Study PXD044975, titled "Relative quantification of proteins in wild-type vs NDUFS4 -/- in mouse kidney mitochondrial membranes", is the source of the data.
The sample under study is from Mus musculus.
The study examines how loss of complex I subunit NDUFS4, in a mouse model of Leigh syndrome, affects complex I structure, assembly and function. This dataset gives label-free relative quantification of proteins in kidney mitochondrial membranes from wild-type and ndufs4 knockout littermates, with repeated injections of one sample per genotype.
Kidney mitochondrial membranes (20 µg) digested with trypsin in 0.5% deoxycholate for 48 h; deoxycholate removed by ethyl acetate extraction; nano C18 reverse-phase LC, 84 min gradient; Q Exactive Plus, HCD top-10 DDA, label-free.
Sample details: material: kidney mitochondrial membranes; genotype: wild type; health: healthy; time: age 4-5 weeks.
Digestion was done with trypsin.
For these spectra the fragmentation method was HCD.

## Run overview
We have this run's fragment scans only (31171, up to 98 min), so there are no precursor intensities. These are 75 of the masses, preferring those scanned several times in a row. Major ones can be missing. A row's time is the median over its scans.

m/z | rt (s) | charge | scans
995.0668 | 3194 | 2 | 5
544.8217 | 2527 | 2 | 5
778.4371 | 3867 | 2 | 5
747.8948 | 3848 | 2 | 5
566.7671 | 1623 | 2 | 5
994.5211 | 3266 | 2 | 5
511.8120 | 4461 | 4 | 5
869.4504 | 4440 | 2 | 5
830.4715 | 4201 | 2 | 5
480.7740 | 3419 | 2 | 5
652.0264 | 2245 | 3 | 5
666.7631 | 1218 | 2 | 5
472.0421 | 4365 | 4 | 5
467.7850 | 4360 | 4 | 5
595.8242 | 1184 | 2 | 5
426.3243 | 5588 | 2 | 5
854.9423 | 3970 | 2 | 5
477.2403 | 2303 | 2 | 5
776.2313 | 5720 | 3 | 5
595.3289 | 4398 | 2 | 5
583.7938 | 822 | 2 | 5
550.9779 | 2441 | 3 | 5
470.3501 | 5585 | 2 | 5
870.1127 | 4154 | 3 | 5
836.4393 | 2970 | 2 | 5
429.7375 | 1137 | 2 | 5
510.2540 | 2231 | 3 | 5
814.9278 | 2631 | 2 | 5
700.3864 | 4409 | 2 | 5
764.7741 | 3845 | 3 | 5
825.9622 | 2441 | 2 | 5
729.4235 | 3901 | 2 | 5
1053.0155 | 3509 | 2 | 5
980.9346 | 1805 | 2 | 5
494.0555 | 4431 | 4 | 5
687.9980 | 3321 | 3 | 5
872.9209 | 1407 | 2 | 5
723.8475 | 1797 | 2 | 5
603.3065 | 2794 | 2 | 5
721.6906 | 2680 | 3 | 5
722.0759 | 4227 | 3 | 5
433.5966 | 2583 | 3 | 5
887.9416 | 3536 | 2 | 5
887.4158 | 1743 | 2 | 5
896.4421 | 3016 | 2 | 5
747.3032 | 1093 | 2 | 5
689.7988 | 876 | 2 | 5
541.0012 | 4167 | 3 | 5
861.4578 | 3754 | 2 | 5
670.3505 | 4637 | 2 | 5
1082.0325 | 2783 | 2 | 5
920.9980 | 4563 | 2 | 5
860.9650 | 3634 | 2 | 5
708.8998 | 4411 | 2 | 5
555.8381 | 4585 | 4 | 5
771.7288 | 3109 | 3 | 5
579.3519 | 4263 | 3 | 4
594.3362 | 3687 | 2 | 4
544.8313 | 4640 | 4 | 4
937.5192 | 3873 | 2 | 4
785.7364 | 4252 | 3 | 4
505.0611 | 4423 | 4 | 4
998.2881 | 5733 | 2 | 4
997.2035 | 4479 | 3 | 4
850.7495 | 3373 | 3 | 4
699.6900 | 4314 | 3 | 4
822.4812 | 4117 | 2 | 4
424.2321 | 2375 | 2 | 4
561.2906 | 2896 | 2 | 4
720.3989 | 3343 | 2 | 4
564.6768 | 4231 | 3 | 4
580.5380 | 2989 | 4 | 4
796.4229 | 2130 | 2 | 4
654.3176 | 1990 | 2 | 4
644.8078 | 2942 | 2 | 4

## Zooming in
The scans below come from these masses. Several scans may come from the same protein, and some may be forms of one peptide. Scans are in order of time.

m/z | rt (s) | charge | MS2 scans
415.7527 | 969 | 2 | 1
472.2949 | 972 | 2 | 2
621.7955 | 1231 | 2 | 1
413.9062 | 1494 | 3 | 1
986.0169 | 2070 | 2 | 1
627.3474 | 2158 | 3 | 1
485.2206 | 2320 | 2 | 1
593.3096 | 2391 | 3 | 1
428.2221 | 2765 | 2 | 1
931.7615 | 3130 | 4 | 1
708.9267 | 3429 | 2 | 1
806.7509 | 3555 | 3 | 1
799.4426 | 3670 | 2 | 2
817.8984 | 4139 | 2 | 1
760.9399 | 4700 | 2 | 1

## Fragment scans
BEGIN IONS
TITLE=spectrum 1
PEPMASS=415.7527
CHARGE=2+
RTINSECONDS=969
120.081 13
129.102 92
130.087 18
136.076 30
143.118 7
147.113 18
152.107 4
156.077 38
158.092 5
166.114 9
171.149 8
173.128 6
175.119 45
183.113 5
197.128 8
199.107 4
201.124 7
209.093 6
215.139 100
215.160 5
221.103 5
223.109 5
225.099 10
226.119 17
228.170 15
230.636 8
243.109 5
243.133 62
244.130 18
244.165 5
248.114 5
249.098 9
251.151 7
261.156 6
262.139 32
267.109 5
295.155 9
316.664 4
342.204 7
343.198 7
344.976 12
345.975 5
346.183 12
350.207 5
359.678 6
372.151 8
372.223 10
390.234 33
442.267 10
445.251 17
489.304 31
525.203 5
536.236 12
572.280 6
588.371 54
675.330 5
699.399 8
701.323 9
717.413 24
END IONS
Potential peptides:
1) LEVVKDK (0.99)
From: Cytochrome c oxidase subunit 5A, mitochondrial (Cox5a, P12787)
Peaks accounted for: y1-H2O = 129.102, y1-NH3 = 130.087, y1 = 147.113, a2 = 215.139, int. VK = 228.170, b2 = 243.133, y2-H2O = 244.130, y2 = 262.139, b3 = 342.204, int. VKD = 343.198, y6-H2O++ = 350.207, y3-H2O = 372.223, y3 = 390.234, int. VVKD = 442.267, y4 = 489.304, y5 = 588.371, y6-H2O = 699.399, y6 = 717.413

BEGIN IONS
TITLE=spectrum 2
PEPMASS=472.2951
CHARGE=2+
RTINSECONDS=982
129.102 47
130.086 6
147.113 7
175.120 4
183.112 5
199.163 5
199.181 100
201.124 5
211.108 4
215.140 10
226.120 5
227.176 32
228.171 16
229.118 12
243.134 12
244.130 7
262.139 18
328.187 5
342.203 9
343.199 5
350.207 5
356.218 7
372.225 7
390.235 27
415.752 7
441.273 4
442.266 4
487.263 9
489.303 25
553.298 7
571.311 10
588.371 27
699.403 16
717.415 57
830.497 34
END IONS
Compared with scan 1, the neutral mass is about 113.08 Da heavier. The peaks in common include that scan's y1, y2, y3, y4, y5 and y6. Shifted by that mass: scan 1's b2 to 356.218 (b3 here).
Potential peptides:
1) ILEVVKDK (0.99)
From: Cytochrome c oxidase subunit 5A, mitochondrial (Cox5a, P12787)
Peaks accounted for: y1-H2O = 129.102, y1-NH3 = 130.086, y1 = 147.113, a2 = 199.181, int. EV-CO = 201.124, int. EV-H2O = 211.108, int. LE-CO = 215.140, b2 = 227.176, int. VK = 228.171, int. EV = 229.118, int. LE = 243.134, y2-H2O = 244.130, y2 = 262.139, int. EVV = 328.187, int. LEV = 342.203, int. VKD = 343.199, y6-H2O++ = 350.207, b3 = 356.218, y3-H2O = 372.225, y3 = 390.235, y7++ = 415.752, int. LEVV = 441.273, int. VVKD = 442.266, y4 = 489.303, y5 = 588.371, y6-H2O = 699.403, y6 = 717.415, y7 = 830.497

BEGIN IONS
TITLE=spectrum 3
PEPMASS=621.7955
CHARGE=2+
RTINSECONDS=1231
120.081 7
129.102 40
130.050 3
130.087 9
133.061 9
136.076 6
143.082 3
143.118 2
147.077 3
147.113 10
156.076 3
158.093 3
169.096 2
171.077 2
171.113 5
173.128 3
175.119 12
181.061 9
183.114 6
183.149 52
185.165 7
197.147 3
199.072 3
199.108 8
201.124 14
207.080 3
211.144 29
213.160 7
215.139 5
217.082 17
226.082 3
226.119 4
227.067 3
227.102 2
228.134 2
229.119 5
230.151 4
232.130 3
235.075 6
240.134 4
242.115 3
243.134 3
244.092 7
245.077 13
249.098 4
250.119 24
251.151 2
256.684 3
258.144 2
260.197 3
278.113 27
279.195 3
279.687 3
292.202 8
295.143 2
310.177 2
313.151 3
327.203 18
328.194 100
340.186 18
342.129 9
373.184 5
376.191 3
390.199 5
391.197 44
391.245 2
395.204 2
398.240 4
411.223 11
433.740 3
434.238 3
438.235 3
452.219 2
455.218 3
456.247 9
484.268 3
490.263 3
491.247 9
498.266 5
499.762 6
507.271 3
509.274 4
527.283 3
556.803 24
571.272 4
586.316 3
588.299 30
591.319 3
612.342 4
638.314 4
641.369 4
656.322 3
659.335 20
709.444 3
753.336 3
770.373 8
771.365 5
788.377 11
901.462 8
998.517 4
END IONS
Potential peptides:
1) DEPLEAPTKEN (0.99)
From: Erlin-2 (Erlin2, Q8BFZ9)
Peaks accounted for: y1 = 133.061, a2 = 217.082, b2-H2O = 227.067, y2-H2O = 244.092, b2 = 245.077, int. PTK = 327.203, int. EPL = 340.186, b3 = 342.129, y3 = 390.199, int. APTK = 398.240, int. PLEA = 411.223, b4 = 455.218, int. PTKE = 456.247, y4 = 491.247, y9++ = 499.762, y5-NH3 = 571.272, y5 = 588.299, y6 = 659.335, y7-H2O = 770.373, y7 = 788.377, y8 = 901.462, y9 = 998.517

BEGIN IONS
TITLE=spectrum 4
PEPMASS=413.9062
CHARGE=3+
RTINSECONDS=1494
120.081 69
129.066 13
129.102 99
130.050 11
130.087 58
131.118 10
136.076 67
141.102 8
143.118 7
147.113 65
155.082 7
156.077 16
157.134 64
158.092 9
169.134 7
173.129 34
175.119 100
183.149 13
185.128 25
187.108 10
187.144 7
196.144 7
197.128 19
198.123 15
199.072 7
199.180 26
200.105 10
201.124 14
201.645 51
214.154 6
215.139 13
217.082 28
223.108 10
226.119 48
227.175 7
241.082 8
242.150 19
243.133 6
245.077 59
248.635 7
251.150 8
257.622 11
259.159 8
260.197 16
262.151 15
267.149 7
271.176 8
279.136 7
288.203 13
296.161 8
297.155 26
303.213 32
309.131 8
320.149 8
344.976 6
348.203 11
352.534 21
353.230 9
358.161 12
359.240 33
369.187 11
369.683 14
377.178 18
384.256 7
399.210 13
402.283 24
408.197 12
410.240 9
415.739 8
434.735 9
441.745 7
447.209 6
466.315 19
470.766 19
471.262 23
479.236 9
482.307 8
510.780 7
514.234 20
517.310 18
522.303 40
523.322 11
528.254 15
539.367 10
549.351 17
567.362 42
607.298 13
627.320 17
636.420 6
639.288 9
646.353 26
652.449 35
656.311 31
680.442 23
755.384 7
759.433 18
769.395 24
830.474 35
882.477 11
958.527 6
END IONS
Potential peptides:
1) LAPQALEDVKR (0.99)
From: Mitochondrial Rho GTPase 2 (Rhot2, Q8JZN7)
Peaks accounted for: a2 = 157.134, y1-NH3 = 158.092, y1 = 175.119, b2 = 185.128, y3++ = 201.645, y4++ = 259.159, int. APQ = 297.155, y2 = 303.213, y9+++ = 352.534, int. LED = 358.161, y3 = 402.283, b4 = 410.240, y7++ = 415.739, y8-H2O++ = 470.766, y8-NH3++ = 471.262, y4 = 517.310, y5 = 646.353, y6 = 759.433, y7 = 830.474, y8 = 958.527

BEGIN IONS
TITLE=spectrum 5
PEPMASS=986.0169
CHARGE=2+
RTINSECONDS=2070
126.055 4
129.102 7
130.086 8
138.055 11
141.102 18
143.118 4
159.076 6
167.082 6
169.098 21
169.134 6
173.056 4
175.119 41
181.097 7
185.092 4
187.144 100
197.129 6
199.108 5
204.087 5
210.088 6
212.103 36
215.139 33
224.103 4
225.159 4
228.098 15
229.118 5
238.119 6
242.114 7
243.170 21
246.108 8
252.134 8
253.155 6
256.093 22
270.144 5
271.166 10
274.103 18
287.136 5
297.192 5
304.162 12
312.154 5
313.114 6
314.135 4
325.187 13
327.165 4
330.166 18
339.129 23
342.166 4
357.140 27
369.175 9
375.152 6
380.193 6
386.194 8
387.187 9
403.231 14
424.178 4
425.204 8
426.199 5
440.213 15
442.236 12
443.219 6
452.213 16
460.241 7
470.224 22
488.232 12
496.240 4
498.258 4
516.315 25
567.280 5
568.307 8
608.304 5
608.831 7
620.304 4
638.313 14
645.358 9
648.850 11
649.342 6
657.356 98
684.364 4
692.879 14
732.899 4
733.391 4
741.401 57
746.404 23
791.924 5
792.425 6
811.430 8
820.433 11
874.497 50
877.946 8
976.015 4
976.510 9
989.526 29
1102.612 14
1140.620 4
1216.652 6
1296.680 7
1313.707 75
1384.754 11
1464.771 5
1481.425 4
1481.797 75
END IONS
Potential peptides: no confident match

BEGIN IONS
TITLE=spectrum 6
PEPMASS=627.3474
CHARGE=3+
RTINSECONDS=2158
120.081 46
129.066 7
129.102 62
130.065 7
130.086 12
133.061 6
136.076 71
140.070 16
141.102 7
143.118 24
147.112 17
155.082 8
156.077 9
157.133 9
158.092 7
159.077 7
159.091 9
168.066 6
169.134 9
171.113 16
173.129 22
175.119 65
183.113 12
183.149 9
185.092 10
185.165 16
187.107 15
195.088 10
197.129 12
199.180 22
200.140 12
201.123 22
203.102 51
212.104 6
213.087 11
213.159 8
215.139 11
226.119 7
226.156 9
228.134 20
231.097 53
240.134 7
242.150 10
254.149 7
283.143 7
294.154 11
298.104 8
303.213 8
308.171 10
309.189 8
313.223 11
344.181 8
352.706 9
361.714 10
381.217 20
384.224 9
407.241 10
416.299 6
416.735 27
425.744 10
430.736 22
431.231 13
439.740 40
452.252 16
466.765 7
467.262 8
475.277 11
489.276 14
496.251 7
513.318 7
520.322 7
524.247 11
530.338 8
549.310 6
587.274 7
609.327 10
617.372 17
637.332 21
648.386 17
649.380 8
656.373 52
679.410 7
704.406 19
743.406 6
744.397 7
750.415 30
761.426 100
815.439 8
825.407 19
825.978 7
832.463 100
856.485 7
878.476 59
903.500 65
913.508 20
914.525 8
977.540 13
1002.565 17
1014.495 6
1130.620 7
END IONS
Potential peptides:
1) TEVGHLIQVAAGSSNLKR (0.99)
From: Aldehyde dehydrogenase, mitochondrial (Aldh2, P47738)
Peaks accounted for: int. AG = 129.066, int. VA-CO = 143.118, y1-NH3 = 158.092, int. VA = 171.113, y1 = 175.119, int. GH = 195.088, y3-NH3++ = 200.140, a2 = 203.102, b2-H2O = 213.087, int. QV = 228.134, b2 = 231.097, int. IQ = 242.150, int. VGH = 294.154, y2 = 303.213, int. GHL = 308.171, y5++ = 309.189, y6++ = 352.706, y7++ = 381.217, int. VGHL = 407.241, y3 = 416.299, y8++ = 416.735, b8-H2O++ = 430.736, b8-NH3++ = 431.231, b8++ = 439.740, y9++ = 452.252, b9++ = 489.276, a5 = 496.251, y4-NH3 = 513.318, b5 = 524.247, y4 = 530.338, y5 = 617.372, b6 = 637.332, y6 = 704.406, y7-NH3 = 744.397, b7 = 750.415, y7 = 761.426, y8-NH3 = 815.439, y8 = 832.463, b8 = 878.476, y9 = 903.500, b9 = 977.540, y10 = 1002.565, y11 = 1130.620

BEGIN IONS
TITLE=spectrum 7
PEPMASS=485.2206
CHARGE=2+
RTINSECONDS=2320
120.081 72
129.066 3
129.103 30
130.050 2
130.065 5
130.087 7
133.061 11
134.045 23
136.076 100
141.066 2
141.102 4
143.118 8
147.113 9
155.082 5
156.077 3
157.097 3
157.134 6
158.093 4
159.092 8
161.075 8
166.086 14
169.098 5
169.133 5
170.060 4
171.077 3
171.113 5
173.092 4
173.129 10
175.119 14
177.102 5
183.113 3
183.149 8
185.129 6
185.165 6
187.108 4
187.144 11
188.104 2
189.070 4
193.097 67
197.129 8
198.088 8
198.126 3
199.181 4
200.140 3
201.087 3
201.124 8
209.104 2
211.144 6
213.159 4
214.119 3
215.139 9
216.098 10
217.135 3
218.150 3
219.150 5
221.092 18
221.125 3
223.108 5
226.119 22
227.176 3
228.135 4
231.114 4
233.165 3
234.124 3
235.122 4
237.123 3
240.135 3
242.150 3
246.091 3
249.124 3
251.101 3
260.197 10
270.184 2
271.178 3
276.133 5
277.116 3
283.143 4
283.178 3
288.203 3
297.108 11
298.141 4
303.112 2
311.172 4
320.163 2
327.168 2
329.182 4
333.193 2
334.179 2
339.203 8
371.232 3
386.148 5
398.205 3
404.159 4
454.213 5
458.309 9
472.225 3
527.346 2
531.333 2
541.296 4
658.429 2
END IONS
Potential peptides:
1) GMNTLVGYD (0.45)
From: Cytochrome c oxidase subunit 5A, mitochondrial (Cox5a, P12787), if the peptide is right
Peaks accounted for: y1 = 134.045, imm Y = 136.076, a2 = 161.075, b2 = 189.070, int. LVG = 270.184, y2 = 297.108, b3 = 303.112, int. NTL-H2O = 311.172, int. VGY = 320.163, int. NTL = 329.182, b4-H2O = 386.148, b4 = 404.159

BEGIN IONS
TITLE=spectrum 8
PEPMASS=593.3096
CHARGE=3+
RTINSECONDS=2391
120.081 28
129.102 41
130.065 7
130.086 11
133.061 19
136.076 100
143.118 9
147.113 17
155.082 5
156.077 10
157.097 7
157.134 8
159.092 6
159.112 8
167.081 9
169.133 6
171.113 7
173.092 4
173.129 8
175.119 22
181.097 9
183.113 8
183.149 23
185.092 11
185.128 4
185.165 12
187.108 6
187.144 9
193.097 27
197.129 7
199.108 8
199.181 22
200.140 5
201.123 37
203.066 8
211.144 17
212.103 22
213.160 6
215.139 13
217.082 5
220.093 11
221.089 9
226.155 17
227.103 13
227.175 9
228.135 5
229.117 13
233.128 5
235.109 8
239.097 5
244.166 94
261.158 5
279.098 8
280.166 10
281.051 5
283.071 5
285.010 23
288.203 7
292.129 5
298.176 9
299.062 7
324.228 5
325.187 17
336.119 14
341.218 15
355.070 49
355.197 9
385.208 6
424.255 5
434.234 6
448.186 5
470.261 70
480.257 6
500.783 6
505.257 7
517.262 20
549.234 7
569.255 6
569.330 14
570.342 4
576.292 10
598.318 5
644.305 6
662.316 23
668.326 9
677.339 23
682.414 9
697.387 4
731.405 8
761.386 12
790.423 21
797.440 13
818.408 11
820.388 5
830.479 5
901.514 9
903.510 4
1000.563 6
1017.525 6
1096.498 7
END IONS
Potential peptides:
1) KGM(ox)N(deam)TLVGYDLVPEPK (0.85)
From: Cytochrome c oxidase subunit 5A, mitochondrial (Cox5a, P12787)
Peaks accounted for: y1-H2O = 129.102, y1-NH3 = 130.086, imm Y = 136.076, y1 = 147.113, b3++ = 167.081, y3++ = 187.108, y2-H2O = 226.155, y2 = 244.166, int. GYD = 336.119, y3-H2O = 355.197, b4 = 448.186, y4 = 470.261, b5 = 549.234, y5 = 569.330, b6-CH4SO = 598.318, b6-H2O = 644.305, b6 = 662.316, y6 = 682.414, b7-CH4SO = 697.387, b7 = 761.386, y7 = 797.440, b8 = 818.408, y9 = 1017.525, b10 = 1096.498

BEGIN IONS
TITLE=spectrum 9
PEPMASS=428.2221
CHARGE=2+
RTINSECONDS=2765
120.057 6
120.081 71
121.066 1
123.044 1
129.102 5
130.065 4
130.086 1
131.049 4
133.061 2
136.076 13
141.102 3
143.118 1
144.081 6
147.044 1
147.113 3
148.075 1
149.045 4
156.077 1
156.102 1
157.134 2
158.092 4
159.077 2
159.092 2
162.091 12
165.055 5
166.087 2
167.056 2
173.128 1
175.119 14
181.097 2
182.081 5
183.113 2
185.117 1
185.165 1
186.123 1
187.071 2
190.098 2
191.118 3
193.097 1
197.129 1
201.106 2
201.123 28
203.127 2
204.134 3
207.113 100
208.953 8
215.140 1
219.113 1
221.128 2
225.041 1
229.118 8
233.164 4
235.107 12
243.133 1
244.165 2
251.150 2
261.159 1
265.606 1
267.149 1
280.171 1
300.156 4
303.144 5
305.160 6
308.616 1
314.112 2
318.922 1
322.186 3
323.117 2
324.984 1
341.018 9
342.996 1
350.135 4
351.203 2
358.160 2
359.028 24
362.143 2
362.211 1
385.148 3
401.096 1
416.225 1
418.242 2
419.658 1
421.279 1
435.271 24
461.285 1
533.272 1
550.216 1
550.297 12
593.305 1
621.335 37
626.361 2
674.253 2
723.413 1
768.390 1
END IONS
Potential peptides:
1) SFADLFR (0.99)
From: Solute carrier family 22 member 1 (Slc22a1, O08966) (or a close relative)
Peaks accounted for: imm F = 120.081, y1-NH3 = 158.092, int. AD-CO = 159.077, y1 = 175.119, int. AD = 187.071, int. FA-CO = 191.118, int. DL-CO = 201.123, a2 = 207.113, int. FA = 219.113, int. DL = 229.118, int. LF-CO = 233.164, b2 = 235.107, int. LF = 261.159, int. ADL = 300.156, y2-NH3 = 305.160, y2 = 322.186, y3-NH3 = 418.242, y3 = 435.271, y4-NH3 = 533.272, y4 = 550.297, y5 = 621.335

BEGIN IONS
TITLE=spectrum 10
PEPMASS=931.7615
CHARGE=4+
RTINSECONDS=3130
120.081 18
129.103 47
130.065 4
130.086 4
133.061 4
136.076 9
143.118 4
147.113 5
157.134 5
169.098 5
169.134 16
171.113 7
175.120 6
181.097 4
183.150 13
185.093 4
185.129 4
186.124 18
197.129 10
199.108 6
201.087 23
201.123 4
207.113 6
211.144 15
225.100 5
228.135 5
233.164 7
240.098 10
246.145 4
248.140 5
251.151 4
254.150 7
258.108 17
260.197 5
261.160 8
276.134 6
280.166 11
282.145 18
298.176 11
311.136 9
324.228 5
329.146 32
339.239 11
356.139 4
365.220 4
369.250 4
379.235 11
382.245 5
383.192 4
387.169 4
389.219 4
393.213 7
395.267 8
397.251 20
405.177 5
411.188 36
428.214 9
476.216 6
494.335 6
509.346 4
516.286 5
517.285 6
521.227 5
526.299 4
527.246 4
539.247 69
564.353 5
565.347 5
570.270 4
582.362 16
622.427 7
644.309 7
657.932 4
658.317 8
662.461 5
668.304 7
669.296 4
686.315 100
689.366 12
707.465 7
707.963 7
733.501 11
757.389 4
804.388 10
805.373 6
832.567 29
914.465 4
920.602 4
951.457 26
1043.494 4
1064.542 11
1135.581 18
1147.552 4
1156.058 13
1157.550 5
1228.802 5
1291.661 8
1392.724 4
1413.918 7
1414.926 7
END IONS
Potential peptides:
1) GKPVTVPLKPLIAVPTTSGTGSETTGVAIFDYEHLK (0.90)
From: Hydroxyacid-oxoacid transhydrogenase, mitochondrial (Adhfe1, Q8R0N6)
Peaks accounted for: imm F = 120.081, y1-H2O = 129.103, y1-NH3 = 130.086, imm Y = 136.076, y1 = 147.113, b2-NH3 = 169.098, b2 = 186.124, int. GVA = 228.135, y2 = 260.197, int. PVT-H2O = 280.166, int. PVT = 298.176, int. PLI = 324.228, int. PLK = 339.239, b4-NH3 = 365.220, b4 = 382.245, int. PLIA = 395.267, int. PLIAV = 494.335, y4 = 526.299, int. IFDY = 539.247, b6-H2O = 564.353, b6 = 582.362, b13++ = 657.932, int. PLKPLI = 662.461, y5 = 689.366, b14++ = 707.465, b14++ isotope = 707.963, y6 = 804.388, b9 = 920.602, y7 = 951.457, y8 = 1064.542, y9 = 1135.581, y22-NH3++ = 1147.552, y22++ = 1156.058, y11 = 1291.661, y12 = 1392.724, b14 = 1413.918, b14 isotope = 1414.926

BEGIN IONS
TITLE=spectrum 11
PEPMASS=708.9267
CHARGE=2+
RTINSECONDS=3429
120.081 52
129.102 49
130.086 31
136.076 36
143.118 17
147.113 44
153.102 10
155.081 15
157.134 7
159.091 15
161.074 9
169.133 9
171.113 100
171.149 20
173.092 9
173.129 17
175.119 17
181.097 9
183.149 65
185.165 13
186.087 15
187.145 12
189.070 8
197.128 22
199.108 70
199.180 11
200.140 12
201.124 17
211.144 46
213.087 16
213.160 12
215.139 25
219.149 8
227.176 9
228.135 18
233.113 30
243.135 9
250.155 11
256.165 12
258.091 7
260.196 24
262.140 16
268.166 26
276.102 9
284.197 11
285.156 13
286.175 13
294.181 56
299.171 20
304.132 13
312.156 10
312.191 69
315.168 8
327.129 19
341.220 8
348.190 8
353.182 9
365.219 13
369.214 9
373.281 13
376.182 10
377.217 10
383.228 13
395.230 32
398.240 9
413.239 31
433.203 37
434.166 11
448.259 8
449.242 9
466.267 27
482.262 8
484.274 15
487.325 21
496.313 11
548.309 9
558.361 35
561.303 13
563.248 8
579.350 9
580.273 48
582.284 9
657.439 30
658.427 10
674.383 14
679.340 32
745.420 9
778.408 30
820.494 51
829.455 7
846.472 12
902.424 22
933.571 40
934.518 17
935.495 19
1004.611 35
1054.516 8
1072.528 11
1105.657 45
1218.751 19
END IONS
Potential peptides:
1) TPLTALYVANLIK (0.99)
From: Aldehyde dehydrogenase, mitochondrial (Aldh2, P47738)
Peaks accounted for: y1-H2O = 129.102, y1-NH3 = 130.086, imm Y = 136.076, y1 = 147.113, int. TA-H2O = 155.081, a2 = 171.113, int. TA = 173.092, b2-H2O = 181.097, int. PL-CO = 183.149, int. AN = 186.087, int. LT-CO = 187.145, int. LT-H2O = 197.128, b2 = 199.108, int. LI-CO = 199.180, int. NL-CO = 200.140, int. PL = 211.144, int. LT = 215.139, int. LI = 227.176, int. NL = 228.135, y2 = 260.196, int. LTA-H2O = 268.166, a3 = 284.197, int. VAN = 285.156, int. LTA = 286.175, b3-H2O = 294.181, int. ANL = 299.171, b3 = 312.191, int. NLI = 341.220, int. ALY = 348.190, y3 = 373.281, int. PLTA = 383.228, b4-H2O = 395.230, int. VANL = 398.240, b4 = 413.239, int. TALY = 449.242, b5-H2O = 466.267, b5 = 484.274, y4 = 487.325, int. PLTAL = 496.313, y5 = 558.361, b6-H2O = 579.350, y7 = 820.494, y8 = 933.571, y9 = 1004.611, y10 = 1105.657, y11 = 1218.751

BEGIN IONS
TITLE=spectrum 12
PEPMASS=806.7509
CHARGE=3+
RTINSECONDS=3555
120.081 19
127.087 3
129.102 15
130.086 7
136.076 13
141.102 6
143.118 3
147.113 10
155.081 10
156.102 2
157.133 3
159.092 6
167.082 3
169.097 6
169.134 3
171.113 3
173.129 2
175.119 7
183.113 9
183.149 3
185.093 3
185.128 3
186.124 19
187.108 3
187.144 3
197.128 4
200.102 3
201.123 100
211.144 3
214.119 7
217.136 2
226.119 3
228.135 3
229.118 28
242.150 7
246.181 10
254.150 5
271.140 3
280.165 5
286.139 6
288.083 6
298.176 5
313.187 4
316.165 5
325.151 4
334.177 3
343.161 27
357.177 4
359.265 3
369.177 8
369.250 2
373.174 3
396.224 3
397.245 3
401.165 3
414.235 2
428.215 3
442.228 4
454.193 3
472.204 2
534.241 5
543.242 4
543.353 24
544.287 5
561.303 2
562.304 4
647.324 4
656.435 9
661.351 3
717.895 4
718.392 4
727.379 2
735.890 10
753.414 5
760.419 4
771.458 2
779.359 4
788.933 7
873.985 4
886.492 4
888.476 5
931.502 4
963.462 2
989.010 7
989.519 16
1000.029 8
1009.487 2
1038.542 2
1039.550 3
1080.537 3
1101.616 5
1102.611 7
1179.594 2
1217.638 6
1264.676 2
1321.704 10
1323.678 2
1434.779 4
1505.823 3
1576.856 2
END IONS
Potential peptides:
1) DLNVDDGLAALGYSKDDIPSLVK (0.99)
From: Hydroxyacid-oxoacid transhydrogenase, mitochondrial (Adhfe1, Q8R0N6)
Peaks accounted for: y1-H2O = 129.102, y1-NH3 = 130.086, imm Y = 136.076, int. GL-CO = 143.118, y1 = 147.113, int. LA-CO = 157.133, int. PS-H2O = 167.082, int. GL = 171.113, int. IP-CO = 183.149, int. PS = 185.093, int. LA = 185.128, int. NV-CO = 186.124, a2 = 201.123, int. IP = 211.144, int. NV = 214.119, int. LN = 228.135, b2 = 229.118, int. GLA = 242.150, y2 = 246.181, int. IPS-H2O = 280.165, int. DGL = 286.139, int. DDG = 288.083, int. IPS = 298.176, int. GLAA = 313.187, b3-H2O = 325.151, int. LGY = 334.177, b3 = 343.161, int. DGLA = 357.177, y3 = 359.265, int. LAAL = 369.250, int. PSLV = 397.245, int. DDGL = 401.165, a4 = 414.235, b4 = 442.228, y5 = 543.353, y6 = 656.435, y12++ = 661.351, y13++ = 717.895, y13++ isotope = 718.392, y14++ = 753.414, y7 = 771.458, y15++ = 788.933, y17++ = 873.985, y8 = 886.492, y18++ = 931.502, y19++ = 989.010, y19++ isotope = 989.519, y20++ = 1038.542, y10 = 1101.616, y10 isotope = 1102.611, y11 = 1264.676, y12 = 1321.704, y13 = 1434.779, y14 = 1505.823, y15 = 1576.856

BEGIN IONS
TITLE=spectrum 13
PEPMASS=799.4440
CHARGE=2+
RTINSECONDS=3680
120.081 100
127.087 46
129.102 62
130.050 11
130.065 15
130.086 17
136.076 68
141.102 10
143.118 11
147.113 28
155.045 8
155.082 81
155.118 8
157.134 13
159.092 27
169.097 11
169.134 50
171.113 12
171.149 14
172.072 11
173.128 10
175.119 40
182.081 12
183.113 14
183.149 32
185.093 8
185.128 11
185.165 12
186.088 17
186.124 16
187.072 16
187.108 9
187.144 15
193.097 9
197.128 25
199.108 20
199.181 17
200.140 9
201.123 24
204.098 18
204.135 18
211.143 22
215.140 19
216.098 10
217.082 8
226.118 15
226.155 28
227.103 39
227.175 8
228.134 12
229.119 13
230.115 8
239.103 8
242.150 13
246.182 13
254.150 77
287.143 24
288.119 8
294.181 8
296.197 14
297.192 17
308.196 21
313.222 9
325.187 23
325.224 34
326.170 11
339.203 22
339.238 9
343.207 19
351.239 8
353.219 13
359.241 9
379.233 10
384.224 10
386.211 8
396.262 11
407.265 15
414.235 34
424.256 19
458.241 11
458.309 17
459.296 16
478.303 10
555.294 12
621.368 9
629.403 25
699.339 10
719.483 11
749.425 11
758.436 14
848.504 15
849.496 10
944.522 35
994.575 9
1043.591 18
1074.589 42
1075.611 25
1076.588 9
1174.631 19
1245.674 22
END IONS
Potential peptides:
1) GPVVAMVWEGLNVVK (0.99)
From: Nucleoside diphosphate kinase B (Nme2, Q01768) (or a close relative)
Peaks accounted for: a2 = 127.087, y1-H2O = 129.102, y1-NH3 = 130.086, y1 = 147.113, b2 = 155.082, imm W = 159.092, a3 = 226.155, y2 = 246.182, b3 = 254.150, int. PVV = 296.197, a4 = 325.224, b4 = 353.219, int. GLNV = 384.224, a5 = 396.262, b5 = 424.256, y4 = 459.296, b6 = 555.294, y6 = 629.403, y7 = 758.436, y8 = 944.522, y9 = 1043.591, y10 = 1174.631, y11 = 1245.674

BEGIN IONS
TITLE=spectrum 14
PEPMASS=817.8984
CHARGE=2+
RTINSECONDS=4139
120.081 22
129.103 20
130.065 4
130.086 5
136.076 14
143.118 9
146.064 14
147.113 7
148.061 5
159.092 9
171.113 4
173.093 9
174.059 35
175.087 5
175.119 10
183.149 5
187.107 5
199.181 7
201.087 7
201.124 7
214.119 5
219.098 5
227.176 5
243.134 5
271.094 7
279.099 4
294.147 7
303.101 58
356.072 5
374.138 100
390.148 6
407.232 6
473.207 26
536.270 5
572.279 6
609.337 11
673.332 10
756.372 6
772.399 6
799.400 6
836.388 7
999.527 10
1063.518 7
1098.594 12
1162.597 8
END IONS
Potential peptides:
1) (ac)-MEAVVNLYHELM(ox)K (0.99)
From: Very long chain fatty acid elongase 1 (Elovl1, Q9JLJ5)
Peaks accounted for: y1-H2O = 129.103, y1-NH3 = 130.086, imm Y = 136.076, int. AV-CO = 143.118, a1 = 146.064, y1 = 147.113, int. AV = 171.113, int. EA-CO = 173.093, b1 = 174.059, int. EA = 201.087, int. VN = 214.119, int. EL = 243.134, y2 = 294.147, b2 = 303.101, b3 = 374.138, y3 = 407.232, b4 = 473.207, y4 = 536.270, b5 = 572.279, y5-CH4SO = 609.337, y5 = 673.332, y6-CH4SO = 772.399, b7 = 799.400, y6 = 836.388, y8-CH4SO = 999.527, y8 = 1063.518, y9-CH4SO = 1098.594, y9 = 1162.597

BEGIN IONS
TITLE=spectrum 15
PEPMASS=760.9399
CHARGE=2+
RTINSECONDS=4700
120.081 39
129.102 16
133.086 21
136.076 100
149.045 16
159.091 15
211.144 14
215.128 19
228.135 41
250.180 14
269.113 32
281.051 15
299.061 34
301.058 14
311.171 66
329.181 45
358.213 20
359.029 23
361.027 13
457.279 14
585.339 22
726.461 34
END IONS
Potential peptides:
1) LNTIPLFVQLLYS (0.60)
From: Junction plakoglobin (Jup, Q02257) (or a close relative), if the peptide is right
Peaks accounted for: imm F = 120.081, imm Y = 136.076, int. IP = 211.144, b2 = 228.135, y2 = 269.113, b3-H2O = 311.171, b3 = 329.181, int. PLF = 358.213, int. PLFV = 457.279, int. PLFVQ = 585.339

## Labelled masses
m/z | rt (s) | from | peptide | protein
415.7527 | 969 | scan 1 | LEVVKDK | Cox5a
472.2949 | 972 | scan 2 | ILEVVKDK | Cox5a
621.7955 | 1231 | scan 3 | DEPLEAPTKEN | Erlin2
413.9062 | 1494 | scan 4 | LAPQALEDVKR | Rhot2
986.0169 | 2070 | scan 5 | unknown | -
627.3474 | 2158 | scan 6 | TEVGHLIQVAAGSSNLKR | Aldh2
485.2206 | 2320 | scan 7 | GMNTLVGYD (only a guess) | Cox5a, if the peptide is right
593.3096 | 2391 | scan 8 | KGM(ox)N(deam)TLVGYDLVPEPK | Cox5a
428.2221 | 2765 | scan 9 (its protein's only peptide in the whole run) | SFADLFR | Slc22a1 (or a close relative) (rests on one peptide)
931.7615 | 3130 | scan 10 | GKPVTVPLKPLIAVPTTSGTGSETTGVAIFDYEHLK | Adhfe1
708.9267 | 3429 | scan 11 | TPLTALYVANLIK | Aldh2
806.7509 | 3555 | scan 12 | DLNVDDGLAALGYSKDDIPSLVK | Adhfe1
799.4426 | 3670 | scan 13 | GPVVAMVWEGLNVVK | Nme2 (or a close relative)
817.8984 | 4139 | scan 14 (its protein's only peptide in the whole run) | (ac)-MEAVVNLYHELM(ox)K | Elovl1 (rests on one peptide)
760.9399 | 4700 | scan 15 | LNTIPLFVQLLYS (uncertain) | Jup (or a close relative), if the peptide is right

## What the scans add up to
- Scans 1, 2 and 8: 3 peptides of Cytochrome c oxidase subunit 5A, mitochondrial (Cox5a, P12787). These scans cover residues 68-83 and 104-111 of its 146 residues. Scan 7 may belong here too.
- Scans 6 and 11: 2 peptides of Aldehyde dehydrogenase, mitochondrial (Aldh2, P47738). These scans cover residues 216-228 and 266-283 of its 519 residues.
- Scans 10 and 12: 2 peptides of Hydroxyacid-oxoacid transhydrogenase, mitochondrial (Adhfe1, Q8R0N6). These scans cover residues 169-204 and 411-433 of its 465 residues.